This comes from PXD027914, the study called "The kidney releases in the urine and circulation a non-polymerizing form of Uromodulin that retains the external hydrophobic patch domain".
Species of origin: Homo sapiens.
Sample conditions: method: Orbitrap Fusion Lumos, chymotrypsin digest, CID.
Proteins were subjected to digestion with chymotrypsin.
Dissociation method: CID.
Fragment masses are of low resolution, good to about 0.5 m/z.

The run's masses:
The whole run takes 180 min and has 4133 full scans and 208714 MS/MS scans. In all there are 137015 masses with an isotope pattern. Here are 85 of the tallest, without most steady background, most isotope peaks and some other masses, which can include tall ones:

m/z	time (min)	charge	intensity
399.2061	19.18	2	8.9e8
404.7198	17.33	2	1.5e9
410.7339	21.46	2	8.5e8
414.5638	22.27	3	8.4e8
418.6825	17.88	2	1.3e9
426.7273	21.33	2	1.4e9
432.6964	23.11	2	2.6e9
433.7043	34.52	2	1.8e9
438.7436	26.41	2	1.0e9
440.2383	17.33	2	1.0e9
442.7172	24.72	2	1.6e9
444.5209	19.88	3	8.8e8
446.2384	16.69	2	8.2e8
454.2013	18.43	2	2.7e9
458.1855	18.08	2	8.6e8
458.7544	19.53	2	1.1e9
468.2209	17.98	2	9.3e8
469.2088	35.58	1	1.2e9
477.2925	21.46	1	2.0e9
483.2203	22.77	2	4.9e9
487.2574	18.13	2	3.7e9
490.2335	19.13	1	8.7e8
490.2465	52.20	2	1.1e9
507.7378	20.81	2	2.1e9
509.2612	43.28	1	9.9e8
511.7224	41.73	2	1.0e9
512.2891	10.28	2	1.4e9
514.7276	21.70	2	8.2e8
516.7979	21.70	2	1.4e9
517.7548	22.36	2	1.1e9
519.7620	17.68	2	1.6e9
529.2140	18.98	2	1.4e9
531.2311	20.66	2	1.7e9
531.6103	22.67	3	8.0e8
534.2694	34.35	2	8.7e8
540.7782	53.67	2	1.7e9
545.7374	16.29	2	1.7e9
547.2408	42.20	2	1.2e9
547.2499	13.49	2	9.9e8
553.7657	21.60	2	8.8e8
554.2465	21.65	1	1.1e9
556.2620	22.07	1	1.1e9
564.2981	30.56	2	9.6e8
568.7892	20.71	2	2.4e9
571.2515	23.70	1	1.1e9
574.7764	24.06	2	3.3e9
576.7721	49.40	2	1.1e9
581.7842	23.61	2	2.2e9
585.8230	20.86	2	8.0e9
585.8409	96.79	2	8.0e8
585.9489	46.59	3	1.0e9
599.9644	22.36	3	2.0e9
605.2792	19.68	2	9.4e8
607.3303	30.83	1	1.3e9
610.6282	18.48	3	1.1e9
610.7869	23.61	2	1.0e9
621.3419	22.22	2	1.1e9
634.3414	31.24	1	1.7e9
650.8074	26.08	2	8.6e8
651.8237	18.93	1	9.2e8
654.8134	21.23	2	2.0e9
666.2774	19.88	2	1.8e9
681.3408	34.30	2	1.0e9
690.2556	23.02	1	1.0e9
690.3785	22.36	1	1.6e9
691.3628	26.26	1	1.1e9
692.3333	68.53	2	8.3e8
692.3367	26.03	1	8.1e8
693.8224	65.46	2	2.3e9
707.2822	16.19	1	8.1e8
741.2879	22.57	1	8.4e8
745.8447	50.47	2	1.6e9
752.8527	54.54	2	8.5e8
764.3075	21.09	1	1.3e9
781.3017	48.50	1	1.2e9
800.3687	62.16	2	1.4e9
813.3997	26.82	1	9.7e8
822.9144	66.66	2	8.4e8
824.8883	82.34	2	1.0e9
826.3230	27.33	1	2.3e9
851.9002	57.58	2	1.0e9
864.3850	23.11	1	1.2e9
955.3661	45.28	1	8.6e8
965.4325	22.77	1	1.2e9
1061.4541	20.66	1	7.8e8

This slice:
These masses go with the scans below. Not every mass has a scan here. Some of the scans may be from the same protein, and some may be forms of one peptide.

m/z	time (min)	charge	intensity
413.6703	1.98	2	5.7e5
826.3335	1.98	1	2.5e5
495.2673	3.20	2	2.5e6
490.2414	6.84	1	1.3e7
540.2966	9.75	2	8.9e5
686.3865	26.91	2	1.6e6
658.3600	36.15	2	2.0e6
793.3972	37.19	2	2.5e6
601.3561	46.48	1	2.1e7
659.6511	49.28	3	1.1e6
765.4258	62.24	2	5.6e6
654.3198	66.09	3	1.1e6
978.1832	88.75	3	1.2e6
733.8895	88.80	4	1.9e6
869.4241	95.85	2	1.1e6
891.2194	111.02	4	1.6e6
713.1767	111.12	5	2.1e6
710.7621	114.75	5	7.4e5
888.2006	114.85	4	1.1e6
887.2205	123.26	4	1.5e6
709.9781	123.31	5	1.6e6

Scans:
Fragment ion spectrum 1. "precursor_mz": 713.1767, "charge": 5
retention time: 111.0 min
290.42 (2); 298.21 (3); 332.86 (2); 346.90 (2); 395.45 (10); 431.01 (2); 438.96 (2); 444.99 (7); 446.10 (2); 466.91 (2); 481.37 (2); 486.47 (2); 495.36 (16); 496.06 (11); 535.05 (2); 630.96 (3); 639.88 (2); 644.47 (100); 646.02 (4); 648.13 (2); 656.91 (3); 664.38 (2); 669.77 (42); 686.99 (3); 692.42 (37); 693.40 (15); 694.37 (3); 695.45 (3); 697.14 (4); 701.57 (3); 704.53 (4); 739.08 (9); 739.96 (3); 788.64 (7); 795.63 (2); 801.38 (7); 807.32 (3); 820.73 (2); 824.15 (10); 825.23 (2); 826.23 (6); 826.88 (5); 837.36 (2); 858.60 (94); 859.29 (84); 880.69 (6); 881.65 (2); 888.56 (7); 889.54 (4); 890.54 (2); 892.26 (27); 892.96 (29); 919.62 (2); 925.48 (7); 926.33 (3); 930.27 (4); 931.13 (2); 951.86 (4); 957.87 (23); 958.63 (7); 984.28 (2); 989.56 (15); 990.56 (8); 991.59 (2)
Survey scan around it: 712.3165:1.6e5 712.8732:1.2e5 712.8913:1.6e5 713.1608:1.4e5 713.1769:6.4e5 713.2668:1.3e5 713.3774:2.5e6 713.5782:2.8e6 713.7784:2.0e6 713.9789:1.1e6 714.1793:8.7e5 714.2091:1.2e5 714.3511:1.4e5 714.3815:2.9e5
Call: DRLPPLPVTPGM[+15.9949]EGAGVVIAVGEGVSDRKAGDRVM (prob. 0.75); DRLPPLPVTP[+15.9949]GMEGAGVVIAVGEGVSDRKAGDRVM (prob. 0.15)
Same sequence; the site is what is uncertain.
Ions assigned (top candidate): y16(2+) 824.15, y17(2+) 880.69, y26(3+) 858.60, y27(3+) 892.26, y29(3+) 957.87, b6 692.42, b7(2+) 395.45, b8 888.56, b9 989.56, b9(2+) 495.36, b18-H2O(2+) 892.96, b14(2+) or y14(2+) 739.08, b6+i 693.40, b8+i 889.54, b9+i 990.56

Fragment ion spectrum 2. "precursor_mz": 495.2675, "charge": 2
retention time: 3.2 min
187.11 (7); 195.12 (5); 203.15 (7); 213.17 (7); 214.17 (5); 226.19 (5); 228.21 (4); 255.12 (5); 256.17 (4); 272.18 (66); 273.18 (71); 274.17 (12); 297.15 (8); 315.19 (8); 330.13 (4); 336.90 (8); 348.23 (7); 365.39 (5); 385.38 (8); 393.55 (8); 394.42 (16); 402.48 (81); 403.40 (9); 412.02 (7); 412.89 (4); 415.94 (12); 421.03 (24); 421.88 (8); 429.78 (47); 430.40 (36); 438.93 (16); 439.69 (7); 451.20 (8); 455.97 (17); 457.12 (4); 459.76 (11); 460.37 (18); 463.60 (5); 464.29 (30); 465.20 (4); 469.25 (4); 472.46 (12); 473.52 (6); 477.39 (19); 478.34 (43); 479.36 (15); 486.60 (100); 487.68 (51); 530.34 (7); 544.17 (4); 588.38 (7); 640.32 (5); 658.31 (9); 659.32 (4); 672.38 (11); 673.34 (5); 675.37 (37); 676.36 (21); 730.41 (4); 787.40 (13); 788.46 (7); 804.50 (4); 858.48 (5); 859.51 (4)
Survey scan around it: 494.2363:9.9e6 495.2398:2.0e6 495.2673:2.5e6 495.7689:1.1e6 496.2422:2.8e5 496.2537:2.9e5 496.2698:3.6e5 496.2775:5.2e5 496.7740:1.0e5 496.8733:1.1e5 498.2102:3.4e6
Call: ADKSKQEAL (prob. 0.99)
Ions assigned: y2 203.15, y4 460.37, y5 588.38, y6 675.37, y7(2+) 402.48, y8(2+) 459.76, b2 187.11, b3 315.19, b5 530.34, b6 658.31, b7 787.40, b7(2+) 394.42, b8 858.48, b8(2+) 429.78, b3-H2O 297.15, b6-H2O 640.32, precursor-H2O(2+) 486.60, b6+i 659.32, y6+i 676.36, b7+i 788.46

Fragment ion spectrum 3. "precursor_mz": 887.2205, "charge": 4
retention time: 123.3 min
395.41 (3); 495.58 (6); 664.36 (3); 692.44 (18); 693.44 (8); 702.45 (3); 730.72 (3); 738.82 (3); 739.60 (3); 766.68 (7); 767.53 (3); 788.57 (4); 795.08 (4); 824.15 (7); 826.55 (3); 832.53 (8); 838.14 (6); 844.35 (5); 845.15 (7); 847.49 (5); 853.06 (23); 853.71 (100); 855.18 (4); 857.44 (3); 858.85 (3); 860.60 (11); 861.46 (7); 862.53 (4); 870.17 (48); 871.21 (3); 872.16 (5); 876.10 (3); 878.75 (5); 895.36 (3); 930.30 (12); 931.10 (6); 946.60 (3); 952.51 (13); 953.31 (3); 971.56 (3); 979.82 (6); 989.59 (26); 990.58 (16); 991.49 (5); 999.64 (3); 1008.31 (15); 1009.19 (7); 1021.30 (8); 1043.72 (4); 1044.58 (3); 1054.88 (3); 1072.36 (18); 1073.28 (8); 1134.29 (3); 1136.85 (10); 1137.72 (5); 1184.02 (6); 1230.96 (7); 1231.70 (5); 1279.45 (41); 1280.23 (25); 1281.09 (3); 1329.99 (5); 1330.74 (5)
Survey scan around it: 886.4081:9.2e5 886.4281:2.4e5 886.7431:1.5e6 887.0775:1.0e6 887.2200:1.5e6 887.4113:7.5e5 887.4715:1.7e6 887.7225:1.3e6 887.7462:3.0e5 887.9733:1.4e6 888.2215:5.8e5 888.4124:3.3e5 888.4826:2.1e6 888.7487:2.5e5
Call: DRLPPLPVTPGMEGAGVVIAVGEGVSDRKAGDRVM (prob. 0.99)
Ions assigned: y18(2+) 930.30, y20(2+) 1008.31, y21(2+) 1043.72, y22(2+) 1072.36, y23(2+) 1136.85, y26(2+) 1279.45, y26(3+) 853.06, y29(3+) 952.51, b6 692.44, b9 989.59, a8 860.60, b6+i 693.44, b9+i 990.58

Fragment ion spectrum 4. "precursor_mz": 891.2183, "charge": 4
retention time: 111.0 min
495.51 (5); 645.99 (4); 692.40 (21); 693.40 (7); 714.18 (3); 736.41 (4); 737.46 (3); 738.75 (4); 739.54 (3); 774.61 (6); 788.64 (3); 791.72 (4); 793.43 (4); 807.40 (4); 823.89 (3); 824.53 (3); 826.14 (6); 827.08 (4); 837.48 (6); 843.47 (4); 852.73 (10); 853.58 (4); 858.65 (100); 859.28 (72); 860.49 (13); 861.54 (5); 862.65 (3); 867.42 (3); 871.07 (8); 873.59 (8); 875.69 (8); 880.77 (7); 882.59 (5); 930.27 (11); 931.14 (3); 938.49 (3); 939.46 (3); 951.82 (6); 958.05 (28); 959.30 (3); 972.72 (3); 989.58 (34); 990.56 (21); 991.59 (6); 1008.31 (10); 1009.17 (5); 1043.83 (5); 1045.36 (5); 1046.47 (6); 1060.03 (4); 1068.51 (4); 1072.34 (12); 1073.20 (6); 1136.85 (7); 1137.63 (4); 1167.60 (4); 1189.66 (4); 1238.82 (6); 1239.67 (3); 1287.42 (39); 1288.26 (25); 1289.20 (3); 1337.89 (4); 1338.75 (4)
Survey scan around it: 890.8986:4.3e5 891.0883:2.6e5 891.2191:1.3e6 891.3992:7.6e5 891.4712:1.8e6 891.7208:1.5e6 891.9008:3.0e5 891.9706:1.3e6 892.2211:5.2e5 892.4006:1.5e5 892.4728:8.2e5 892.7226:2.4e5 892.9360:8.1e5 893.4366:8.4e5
Against scan 3, this peptide measures about 15.99 Da heavier. The peaks in common include that scan's b6, b9, y18(2+) and y20(2+). Moved by the same mass, divided by the ion's charge: that scan's y26(2+) to 1287.42, y26(3+) to 858.65.
Call: DRLPPLPVTPGM[+15.9949]EGAGVVIAVGEGVSDRKAGDRVM (prob. 0.75); DRLPPLPVTP[+15.9949]GMEGAGVVIAVGEGVSDRKAGDRVM (prob. 0.15)
Same sequence; the site is what is uncertain.
Ions assigned (top candidate): y18(2+) 930.27, y20(2+) 1008.31, y25(2+) 1238.82, y26(2+) 1287.42, y26(3+) 858.65, y27(2+) 1337.89, b6 692.40, b9 989.58, b17(2+) 852.73, y22(2+) or b22(2+) 1072.34, b6+i 693.40, b9+i 990.56

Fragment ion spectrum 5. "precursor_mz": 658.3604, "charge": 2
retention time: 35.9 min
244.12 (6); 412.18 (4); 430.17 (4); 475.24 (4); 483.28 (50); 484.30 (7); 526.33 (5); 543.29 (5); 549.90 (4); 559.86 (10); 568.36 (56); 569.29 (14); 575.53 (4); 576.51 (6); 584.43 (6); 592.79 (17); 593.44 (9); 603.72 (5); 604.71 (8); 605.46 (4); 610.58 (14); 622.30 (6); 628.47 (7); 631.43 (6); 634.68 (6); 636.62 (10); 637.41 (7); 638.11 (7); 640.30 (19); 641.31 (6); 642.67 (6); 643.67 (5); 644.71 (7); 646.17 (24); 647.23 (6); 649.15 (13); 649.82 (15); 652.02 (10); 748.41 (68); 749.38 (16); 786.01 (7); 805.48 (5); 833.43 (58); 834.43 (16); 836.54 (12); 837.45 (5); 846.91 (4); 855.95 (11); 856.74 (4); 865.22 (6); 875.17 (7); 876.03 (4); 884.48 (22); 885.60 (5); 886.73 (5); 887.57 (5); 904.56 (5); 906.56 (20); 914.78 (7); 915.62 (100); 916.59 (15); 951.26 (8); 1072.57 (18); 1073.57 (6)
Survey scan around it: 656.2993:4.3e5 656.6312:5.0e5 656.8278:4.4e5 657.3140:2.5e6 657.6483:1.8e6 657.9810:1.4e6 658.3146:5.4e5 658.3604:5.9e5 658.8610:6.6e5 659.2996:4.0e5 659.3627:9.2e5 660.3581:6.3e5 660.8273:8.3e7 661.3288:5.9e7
Call: SRPAAPPAPGPGQL (prob. 0.90)
Ions assigned: y6 568.36, y9 833.43, y10 904.56, y12 1072.57, b2 244.12, b4 412.18, b5 483.28, b8 748.41, b13(2+) 592.79, y7-NH3 622.30, b10-H2O 884.48, b5+i 484.30, y6+i 569.29, b8+i 749.38, y9+i 834.43, y12+i 1073.57

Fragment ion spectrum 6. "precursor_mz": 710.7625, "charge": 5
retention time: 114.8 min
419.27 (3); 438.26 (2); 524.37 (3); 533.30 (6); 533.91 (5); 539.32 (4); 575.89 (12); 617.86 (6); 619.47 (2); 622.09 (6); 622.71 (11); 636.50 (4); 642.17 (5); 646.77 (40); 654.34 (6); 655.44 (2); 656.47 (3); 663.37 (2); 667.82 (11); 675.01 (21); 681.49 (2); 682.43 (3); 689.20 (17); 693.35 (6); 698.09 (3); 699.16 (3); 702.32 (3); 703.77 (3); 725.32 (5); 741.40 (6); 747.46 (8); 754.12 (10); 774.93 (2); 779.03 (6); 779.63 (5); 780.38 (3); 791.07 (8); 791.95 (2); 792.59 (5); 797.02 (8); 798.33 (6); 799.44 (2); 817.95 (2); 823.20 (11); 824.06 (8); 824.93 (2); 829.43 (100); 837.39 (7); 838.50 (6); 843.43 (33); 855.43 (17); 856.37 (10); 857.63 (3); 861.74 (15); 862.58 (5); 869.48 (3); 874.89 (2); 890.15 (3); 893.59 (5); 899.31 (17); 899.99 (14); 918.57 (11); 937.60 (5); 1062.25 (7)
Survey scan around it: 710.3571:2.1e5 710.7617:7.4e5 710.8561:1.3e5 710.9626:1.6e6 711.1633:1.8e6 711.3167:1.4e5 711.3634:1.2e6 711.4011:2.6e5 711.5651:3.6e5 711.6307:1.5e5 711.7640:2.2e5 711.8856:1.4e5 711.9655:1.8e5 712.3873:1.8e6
Call: HTTDYVDEIKKISPKGVDIVMDPLGGSDTAKGY (prob. 0.90)
Ions assigned: y4 438.26, y5 539.32, y6 654.34, y7 741.40, y8 798.33, y9 855.43, b21(3+) 791.07, b22(3+) 829.43, b23(3+) 861.74, b24(3+) 899.31, b25(3+) 918.57, y6+i 655.44, y8+i 799.44, y9+i 856.37

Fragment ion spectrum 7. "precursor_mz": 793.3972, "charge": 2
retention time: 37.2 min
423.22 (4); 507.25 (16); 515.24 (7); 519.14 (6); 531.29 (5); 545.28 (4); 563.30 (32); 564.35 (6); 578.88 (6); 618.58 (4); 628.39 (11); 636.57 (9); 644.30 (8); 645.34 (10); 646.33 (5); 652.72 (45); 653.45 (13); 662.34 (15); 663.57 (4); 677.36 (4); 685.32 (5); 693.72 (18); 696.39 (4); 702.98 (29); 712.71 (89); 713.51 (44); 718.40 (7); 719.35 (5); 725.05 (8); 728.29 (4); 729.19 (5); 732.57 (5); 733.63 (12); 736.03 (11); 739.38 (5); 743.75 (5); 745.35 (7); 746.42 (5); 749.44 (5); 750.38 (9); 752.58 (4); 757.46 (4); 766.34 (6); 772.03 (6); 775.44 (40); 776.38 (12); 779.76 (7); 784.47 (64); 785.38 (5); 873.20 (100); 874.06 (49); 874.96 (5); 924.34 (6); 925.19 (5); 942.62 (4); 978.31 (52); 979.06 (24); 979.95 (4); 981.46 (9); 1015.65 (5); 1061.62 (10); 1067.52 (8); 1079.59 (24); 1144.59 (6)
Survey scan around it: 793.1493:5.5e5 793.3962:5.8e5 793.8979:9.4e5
Call: EALKENGVTHPIDY (prob. 0.98)
Ions assigned: y4 507.25, y5 644.30, y6 745.35, y10 1144.59, b6 685.32, b9 942.62, b10 1079.59, b12(2+) 645.34, b13(2+) 702.98, b10-H2O 1061.62, precursor-H2O(2+) 784.47

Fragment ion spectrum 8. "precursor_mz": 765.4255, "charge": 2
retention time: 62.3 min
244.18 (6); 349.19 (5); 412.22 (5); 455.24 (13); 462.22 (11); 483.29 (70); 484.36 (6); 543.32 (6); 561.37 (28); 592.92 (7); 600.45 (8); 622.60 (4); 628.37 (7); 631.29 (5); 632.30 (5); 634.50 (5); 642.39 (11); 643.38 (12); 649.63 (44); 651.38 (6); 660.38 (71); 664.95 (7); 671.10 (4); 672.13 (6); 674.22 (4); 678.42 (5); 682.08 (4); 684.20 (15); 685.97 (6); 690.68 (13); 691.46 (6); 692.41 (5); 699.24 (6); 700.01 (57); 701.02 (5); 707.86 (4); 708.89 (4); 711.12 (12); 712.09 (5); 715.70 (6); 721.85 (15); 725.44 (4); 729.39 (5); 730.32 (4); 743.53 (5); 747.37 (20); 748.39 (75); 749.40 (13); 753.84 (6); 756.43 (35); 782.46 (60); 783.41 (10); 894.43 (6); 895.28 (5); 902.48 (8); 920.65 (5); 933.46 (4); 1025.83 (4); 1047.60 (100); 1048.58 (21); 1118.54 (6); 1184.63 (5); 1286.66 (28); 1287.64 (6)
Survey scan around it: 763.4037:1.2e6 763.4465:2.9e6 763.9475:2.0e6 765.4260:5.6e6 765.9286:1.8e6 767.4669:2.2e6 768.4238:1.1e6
Against scan 5, this peptide measures about 214.13 Da heavier. Shared peaks include scan 5's b2, b4, b5 and b8. Moved by the same mass, divided by the ion's charge: scan 5's b13(2+) to 700.01 (b15(2+) here), y6 to 782.46 (y8 here), y9 to 1047.60 (y11 here), y10 to 1118.54 (y12 here), y12 to 1286.66 (y14 here).
Call: SRPAAPPAPGPGQLTL (prob. 0.99)
Ions assigned: y6 628.37, y8 782.46, y11 1047.60, y12 1118.54, y14 1286.66, y15(2+) 721.85, b2 244.18, b4 412.22, b5 483.29, b8 748.39, b10 902.48, b13 1184.63, b14(2+) 649.63, b15(2+) 700.01, y10-NH3 933.46, b7-NH3 660.38, a5 455.24, precursor-H2O(2+) 756.43, b5+i 484.36, b8+i 749.40, y8+i 783.41, y11+i 1048.58, y14+i 1287.64

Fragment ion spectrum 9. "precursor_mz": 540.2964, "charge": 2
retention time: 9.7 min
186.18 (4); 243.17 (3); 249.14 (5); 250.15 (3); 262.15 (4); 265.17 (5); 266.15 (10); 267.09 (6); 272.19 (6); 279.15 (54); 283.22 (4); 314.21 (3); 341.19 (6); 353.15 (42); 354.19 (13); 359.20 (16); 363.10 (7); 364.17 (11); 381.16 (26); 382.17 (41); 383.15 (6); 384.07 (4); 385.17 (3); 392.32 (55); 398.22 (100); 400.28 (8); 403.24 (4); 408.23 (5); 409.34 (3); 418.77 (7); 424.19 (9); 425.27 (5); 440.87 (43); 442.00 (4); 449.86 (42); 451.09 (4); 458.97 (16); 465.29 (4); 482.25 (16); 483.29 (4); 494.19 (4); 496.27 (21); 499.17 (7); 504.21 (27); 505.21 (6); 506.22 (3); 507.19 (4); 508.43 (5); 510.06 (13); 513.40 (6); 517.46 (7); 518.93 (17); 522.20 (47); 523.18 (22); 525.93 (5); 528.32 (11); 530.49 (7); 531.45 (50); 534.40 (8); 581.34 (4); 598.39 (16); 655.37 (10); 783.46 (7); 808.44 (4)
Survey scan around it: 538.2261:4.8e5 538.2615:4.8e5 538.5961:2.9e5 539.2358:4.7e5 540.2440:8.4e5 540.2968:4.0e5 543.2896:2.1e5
Call: RDKVVGKDY (prob. 0.99)
Ions assigned: y4 482.25, y7 808.44, b2 272.19, b3 400.28, b5 598.39, b6 655.37, b7 783.46, b7(2+) 392.32, b8(2+) 449.86, y3-NH3 408.23, y4-NH3 465.29, b3-H2O 382.17, precursor-H2O(2+) 531.45, y4+i 483.29

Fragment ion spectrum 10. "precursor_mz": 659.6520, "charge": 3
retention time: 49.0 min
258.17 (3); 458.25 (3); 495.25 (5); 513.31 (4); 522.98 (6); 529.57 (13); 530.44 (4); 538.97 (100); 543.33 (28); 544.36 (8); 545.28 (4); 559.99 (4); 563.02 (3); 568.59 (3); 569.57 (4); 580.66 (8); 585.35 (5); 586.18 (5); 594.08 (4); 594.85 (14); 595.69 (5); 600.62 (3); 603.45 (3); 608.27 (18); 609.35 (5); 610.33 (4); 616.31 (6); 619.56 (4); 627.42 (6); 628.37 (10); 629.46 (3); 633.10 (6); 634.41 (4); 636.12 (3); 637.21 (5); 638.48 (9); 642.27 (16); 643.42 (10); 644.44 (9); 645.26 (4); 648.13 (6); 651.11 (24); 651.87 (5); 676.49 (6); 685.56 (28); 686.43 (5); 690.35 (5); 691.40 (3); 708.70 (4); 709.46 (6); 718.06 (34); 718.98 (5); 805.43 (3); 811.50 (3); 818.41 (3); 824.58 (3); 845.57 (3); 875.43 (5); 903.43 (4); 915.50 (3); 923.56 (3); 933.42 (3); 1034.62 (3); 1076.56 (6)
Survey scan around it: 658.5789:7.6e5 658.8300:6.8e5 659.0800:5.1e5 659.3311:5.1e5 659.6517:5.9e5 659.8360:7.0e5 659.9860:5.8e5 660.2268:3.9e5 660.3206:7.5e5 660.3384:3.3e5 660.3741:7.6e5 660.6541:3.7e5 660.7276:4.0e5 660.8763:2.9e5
Call: SNKYDPPLEDGAM[+15.9949]PSARL (prob. 0.99)
Ions assigned: y5 543.33, y6 690.35, y8 818.41, y9 933.42, y13(2+) 685.56, y15(2+) 824.58, b5 608.27, b8 915.50, b10(2+) 580.66, b13(2+) 718.06, b16(2+) 845.57, b17(2+) 923.56, y5+i 544.36, b5+i 609.35, y6+i 691.40

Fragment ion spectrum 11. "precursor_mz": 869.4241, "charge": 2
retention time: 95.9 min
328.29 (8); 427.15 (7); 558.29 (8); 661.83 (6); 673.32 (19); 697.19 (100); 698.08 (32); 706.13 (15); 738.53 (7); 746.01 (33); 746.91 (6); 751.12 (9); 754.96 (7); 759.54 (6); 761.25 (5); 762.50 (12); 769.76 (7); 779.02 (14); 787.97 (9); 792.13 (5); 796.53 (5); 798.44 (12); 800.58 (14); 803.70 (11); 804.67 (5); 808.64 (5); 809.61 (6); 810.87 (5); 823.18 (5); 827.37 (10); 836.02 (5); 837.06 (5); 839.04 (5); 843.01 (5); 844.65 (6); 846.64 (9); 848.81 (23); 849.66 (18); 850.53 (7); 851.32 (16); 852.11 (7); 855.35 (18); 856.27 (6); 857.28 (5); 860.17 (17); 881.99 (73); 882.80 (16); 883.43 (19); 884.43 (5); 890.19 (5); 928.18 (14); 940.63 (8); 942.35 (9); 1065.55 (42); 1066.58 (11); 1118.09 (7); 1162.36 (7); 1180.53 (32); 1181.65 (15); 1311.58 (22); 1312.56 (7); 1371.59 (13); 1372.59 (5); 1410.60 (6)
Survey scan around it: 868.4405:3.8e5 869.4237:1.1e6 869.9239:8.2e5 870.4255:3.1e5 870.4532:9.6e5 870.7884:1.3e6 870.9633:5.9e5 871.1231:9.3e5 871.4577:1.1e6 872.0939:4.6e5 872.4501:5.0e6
Call: VDIVMDPLGGSDTAKGY (prob. 0.99)
Ions assigned: y8 798.44, y9 855.35, y11 1065.55, y12 1180.53, y13 1311.58, y14 1410.60, y14(2+) 706.13, y15(2+) 762.50, b3 328.29, b4 427.15, b5 558.29, b6 673.32, b8 883.43, b14 1371.59, b16(2+) 779.02, y16-H2O(2+) 810.87, precursor-H2O(2+) 860.17, y9+i 856.27, b8+i 884.43, y11+i 1066.58, y12+i 1181.65, y13+i 1312.56, b14+i 1372.59

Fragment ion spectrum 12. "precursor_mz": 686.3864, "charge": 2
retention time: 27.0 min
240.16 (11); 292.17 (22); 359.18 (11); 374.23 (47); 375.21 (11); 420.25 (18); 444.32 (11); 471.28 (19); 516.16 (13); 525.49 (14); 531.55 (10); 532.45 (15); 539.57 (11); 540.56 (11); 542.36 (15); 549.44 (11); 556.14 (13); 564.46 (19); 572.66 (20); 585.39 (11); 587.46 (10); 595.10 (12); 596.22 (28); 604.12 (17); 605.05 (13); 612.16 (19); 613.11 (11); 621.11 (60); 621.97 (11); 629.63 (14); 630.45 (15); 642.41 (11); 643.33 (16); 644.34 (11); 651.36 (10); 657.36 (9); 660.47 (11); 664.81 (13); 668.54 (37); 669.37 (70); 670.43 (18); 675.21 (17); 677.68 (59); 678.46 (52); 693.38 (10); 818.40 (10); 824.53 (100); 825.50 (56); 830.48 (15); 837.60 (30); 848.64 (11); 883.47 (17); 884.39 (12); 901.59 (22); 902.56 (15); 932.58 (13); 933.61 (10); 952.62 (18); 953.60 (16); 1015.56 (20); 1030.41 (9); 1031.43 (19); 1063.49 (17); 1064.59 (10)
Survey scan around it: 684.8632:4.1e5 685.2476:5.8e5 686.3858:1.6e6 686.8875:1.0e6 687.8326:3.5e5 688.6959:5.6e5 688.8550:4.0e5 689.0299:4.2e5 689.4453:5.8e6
Call: YQQKPGKAPELL (prob. 0.99)
Ions assigned: y3 374.23, y4 471.28, y5 542.36, y6 670.43, y8 824.53, y9 952.62, b2 292.17, b3 420.25, b7 830.48, b8 901.59, b11(2+) 621.11, b8-H2O 883.47, precursor-H2O(2+) 677.68, y3+i 375.21, y8+i 825.50, b8-H2O+i 884.39, b8+i 902.56

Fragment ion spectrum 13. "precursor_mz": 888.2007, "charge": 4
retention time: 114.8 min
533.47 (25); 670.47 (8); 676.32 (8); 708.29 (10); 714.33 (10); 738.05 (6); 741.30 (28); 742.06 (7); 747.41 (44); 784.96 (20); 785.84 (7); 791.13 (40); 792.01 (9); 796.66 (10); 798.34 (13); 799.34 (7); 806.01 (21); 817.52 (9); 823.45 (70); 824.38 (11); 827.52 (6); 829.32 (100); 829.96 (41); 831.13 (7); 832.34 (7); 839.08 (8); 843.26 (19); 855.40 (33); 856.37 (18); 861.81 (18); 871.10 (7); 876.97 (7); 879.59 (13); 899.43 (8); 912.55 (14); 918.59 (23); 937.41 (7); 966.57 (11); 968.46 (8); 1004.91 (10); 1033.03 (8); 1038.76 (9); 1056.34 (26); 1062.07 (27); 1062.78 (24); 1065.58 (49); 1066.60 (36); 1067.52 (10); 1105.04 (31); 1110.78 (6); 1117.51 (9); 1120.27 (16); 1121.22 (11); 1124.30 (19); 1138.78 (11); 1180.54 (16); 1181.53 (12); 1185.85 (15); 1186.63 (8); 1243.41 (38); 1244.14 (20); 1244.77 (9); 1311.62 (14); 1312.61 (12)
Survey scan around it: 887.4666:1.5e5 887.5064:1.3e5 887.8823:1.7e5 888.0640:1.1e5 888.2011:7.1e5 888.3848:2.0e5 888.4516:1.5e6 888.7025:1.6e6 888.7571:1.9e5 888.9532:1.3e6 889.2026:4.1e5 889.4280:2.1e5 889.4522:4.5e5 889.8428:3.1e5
The same neutral mass as scan 6, at another charge and at about the same time. Shared peaks include that scan's b21(3+), b22(3+), b24(3+), y7, y8 and y9.
Call: HTTDYVDEIKKISPKGVDIVMDPLGGSDTAKGY (prob. 0.99)
Ions assigned: y7 741.30, y8 798.34, y9 855.40, y10 968.46, y11 1065.58, y11(2+) 533.47, y12 1180.54, y13 1311.62, y22(2+) 1110.78, b7 832.34, b20(2+) 1120.27, b20(3+) 747.41, b21(2+) 1185.85, b21(3+) 791.13, b22(2+) 1243.41, b22(3+) 829.32, b24(3+) 899.43, b26(3+) 937.41, y31(3+) or b31(3+) 1105.04, y8+i 799.34, y9+i 856.37, y11+i 1066.60, y12+i 1181.53

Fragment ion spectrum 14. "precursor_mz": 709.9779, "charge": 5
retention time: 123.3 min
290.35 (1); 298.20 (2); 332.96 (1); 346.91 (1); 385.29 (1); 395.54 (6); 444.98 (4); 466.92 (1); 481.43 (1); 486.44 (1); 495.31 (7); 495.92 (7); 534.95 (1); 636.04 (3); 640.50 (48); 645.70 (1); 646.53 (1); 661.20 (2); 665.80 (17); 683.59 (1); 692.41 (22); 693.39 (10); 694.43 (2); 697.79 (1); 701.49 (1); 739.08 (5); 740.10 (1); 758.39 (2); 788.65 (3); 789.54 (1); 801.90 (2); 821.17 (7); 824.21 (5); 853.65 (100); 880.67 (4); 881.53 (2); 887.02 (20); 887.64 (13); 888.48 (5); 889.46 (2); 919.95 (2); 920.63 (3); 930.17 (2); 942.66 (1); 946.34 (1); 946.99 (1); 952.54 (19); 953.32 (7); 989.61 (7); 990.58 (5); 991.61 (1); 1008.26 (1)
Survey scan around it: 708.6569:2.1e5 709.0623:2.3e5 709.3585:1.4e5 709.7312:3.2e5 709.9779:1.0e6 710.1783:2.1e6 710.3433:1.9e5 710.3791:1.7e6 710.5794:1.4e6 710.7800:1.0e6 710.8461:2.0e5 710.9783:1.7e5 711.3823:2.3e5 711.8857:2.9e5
The same neutral mass as scan 3, at another charge and at about the same time. Shared peaks include that scan's b6, b9 and y29(3+).
Call: DRLPPLPVTPGMEGAGVVIAVGEGVSDRKAGDRVM (prob. 0.99)
Ions assigned: y14(2+) 739.08, y15(2+) 788.65, y16(2+) 824.21, y17(2+) 880.67, y27(3+) 887.02, y29(3+) 952.54, b6 692.41, b8(2+) 444.98, b9 989.61, b9(2+) 495.31, b6+i 693.39, b9+i 990.58

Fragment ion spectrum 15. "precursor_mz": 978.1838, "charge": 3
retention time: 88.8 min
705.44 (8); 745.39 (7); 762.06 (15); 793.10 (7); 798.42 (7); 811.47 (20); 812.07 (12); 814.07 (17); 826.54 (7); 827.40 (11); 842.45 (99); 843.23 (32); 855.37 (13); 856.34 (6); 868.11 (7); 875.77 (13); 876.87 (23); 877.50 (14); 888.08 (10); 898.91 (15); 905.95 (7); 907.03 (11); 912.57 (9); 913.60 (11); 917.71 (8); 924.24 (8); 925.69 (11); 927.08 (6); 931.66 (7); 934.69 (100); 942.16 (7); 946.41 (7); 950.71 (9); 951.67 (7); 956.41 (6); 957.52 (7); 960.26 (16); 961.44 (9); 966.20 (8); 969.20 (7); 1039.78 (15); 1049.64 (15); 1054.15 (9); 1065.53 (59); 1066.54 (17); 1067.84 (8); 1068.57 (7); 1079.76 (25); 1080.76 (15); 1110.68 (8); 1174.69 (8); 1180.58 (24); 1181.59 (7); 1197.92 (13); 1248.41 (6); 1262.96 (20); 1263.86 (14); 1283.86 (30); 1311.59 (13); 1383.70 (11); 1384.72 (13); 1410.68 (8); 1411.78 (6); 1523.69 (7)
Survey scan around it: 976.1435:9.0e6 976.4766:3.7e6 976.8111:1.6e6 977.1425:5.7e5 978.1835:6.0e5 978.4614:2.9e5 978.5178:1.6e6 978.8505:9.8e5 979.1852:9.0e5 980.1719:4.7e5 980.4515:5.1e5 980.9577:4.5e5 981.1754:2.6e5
Compared with scan 13, the neutral mass is about 617.24 Da lighter. Recurring here: that scan's y8, y9, y11, y12 and y13. Shifted by that mass, divided by the ion's charge: scan 13's b21(2+) to 876.87 (b16(2+) here), b22(2+) to 934.69 (b17(2+) here).
Call: VDEIKKISPKGVDIVMDPLGGSDTAKGY (prob. 0.99)
Ions assigned: y8 798.42, y9 855.37, y11 1065.53, y12 1180.58, y13 1311.59, y14 1410.68, y15 1523.69, y21(2+) 1054.15, y23(2+) 1174.69, y26(3+) 907.03, b7 826.54, b8 913.60, b13(2+) 705.44, b14(2+) 762.06, b16(2+) 876.87, b17(2+) 934.69, b19(2+) 1039.78, b23(2+) 1197.92, b24(2+) 1248.41, b25(2+) 1283.86, b16-H2O(2+) 868.11, b17-H2O(2+) 925.69, y22(2+) or a10 1110.68, y9+i 856.34, y11+i 1066.54, y12+i 1181.59, y14+i 1411.78

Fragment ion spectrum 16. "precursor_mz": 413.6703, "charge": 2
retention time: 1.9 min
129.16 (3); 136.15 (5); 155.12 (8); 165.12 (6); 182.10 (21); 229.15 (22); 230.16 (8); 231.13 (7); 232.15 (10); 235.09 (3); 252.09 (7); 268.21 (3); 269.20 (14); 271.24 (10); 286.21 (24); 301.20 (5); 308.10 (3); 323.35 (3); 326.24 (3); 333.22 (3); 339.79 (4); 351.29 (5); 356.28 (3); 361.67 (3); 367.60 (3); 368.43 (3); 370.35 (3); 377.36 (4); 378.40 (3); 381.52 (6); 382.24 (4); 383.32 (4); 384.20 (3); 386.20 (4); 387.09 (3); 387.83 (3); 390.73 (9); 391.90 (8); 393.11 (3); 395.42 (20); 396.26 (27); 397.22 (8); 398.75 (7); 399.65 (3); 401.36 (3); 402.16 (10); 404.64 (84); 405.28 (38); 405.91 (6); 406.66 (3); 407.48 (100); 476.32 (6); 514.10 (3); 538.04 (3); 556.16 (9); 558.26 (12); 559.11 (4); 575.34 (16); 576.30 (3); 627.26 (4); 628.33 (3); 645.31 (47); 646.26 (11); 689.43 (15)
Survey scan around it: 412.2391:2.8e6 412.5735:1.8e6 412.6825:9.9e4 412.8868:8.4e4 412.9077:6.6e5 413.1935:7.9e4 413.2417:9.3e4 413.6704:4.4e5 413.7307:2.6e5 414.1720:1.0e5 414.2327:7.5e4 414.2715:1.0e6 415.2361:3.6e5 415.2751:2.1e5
Call: NRDGDSY (prob. 0.99)
Ions assigned: y1 182.10, y2 269.20, y3 384.20, y5 556.16, b2 271.24, b3 386.20, b5 558.26, b6 645.31, b6-H2O 627.26, precursor-H2O(2+) 404.64, imm. Y 136.15, b5+i 559.11, b6+i 646.26

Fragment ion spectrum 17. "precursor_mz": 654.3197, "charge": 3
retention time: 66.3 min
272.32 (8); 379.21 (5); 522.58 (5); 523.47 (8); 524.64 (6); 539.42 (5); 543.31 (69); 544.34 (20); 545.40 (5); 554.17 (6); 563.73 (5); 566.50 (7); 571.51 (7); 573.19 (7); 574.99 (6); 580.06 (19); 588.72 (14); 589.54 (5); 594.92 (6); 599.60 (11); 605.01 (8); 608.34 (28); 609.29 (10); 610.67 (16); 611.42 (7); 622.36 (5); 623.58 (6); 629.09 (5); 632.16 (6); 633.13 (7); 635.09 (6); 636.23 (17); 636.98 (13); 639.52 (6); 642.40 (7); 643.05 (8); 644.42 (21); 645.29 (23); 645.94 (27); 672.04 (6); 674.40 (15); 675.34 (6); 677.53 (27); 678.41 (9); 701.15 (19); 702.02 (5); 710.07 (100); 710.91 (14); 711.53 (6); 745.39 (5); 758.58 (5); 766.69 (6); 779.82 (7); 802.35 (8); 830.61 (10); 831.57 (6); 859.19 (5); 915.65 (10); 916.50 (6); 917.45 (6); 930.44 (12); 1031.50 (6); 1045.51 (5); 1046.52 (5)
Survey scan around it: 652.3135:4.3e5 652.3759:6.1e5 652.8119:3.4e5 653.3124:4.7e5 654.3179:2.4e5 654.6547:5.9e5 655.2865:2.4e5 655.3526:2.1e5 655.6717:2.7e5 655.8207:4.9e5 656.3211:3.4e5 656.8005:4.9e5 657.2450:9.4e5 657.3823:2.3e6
Against scan 10, the neutral mass is about 16.00 Da lighter. Recurring here: that scan's b5 and y5. Shifted by that mass, divided by the ion's charge: that scan's b13(2+) to 710.07, b17(2+) to 915.65, y6 to 674.40, y13(2+) to 677.53.
Call: SNKYDPPLEDGAMPSARL (prob. 0.99)
Ions assigned: y5 543.31, y6 674.40, y7 745.39, y13(2+) 677.53, b5 608.34, b12(2+) 644.42, b13(2+) 710.07, b17(2+) 915.65, b17(3+) 610.67, y11(2+) or b10(2+) 580.06, y5+i 544.34, b5+i 609.29, y6+i 675.34

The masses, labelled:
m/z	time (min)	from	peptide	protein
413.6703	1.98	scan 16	NRDGDSY	CAPZB
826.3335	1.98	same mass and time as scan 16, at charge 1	NRDGDSY	CAPZB
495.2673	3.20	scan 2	ADKSKQEAL	CAPZB
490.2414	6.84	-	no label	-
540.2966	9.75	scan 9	RDKVVGKDY	CAPZB
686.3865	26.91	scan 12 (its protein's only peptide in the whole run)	YQQKPGKAPELL	IGKV1D-8 (rests on one peptide)
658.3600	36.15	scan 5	SRPAAPPAPGPGQL	VAT1
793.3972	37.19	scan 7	EALKENGVTHPIDY	VAT1
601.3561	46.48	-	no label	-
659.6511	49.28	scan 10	SNKYDPPLEDGAM[+15.9949]PSARL	CAPZB
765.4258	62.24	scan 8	SRPAAPPAPGPGQLTL	VAT1
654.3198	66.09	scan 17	SNKYDPPLEDGAMPSARL	CAPZB
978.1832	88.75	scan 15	VDEIKKISPKGVDIVMDPLGGSDTAKGY	VAT1
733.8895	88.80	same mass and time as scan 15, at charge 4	VDEIKKISPKGVDIVMDPLGGSDTAKGY	VAT1
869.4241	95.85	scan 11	VDIVMDPLGGSDTAKGY	VAT1
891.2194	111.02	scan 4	DRLPPLPVTPGM[+15.9949]EGAGVVIAVGEGVSDRKAGDRVM (site uncertain)	VAT1
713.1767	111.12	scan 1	DRLPPLPVTPGM[+15.9949]EGAGVVIAVGEGVSDRKAGDRVM (site uncertain)	VAT1
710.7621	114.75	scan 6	HTTDYVDEIKKISPKGVDIVMDPLGGSDTAKGY	VAT1
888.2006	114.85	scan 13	HTTDYVDEIKKISPKGVDIVMDPLGGSDTAKGY	VAT1
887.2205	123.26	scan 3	DRLPPLPVTPGMEGAGVVIAVGEGVSDRKAGDRVM	VAT1
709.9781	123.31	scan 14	DRLPPLPVTPGMEGAGVVIAVGEGVSDRKAGDRVM	VAT1

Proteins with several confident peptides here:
- Scans 1, 3, 4, 5, 6, 7, 8, 11, 13, 14 and 15: 7 peptides of Synaptic vesicle membrane protein VAT-1 homolog (VAT1, Q99536). These scans cover residues 66-81, 101-135 and 227-273 of its 393 residues.
- Scans 2, 9, 10, 16 and 17: 4 peptides of F-actin-capping protein subunit beta (CAPZB, P47756). These scans cover residues 51-59, 65-71, 76-93 and 250-258 of its 272 residues.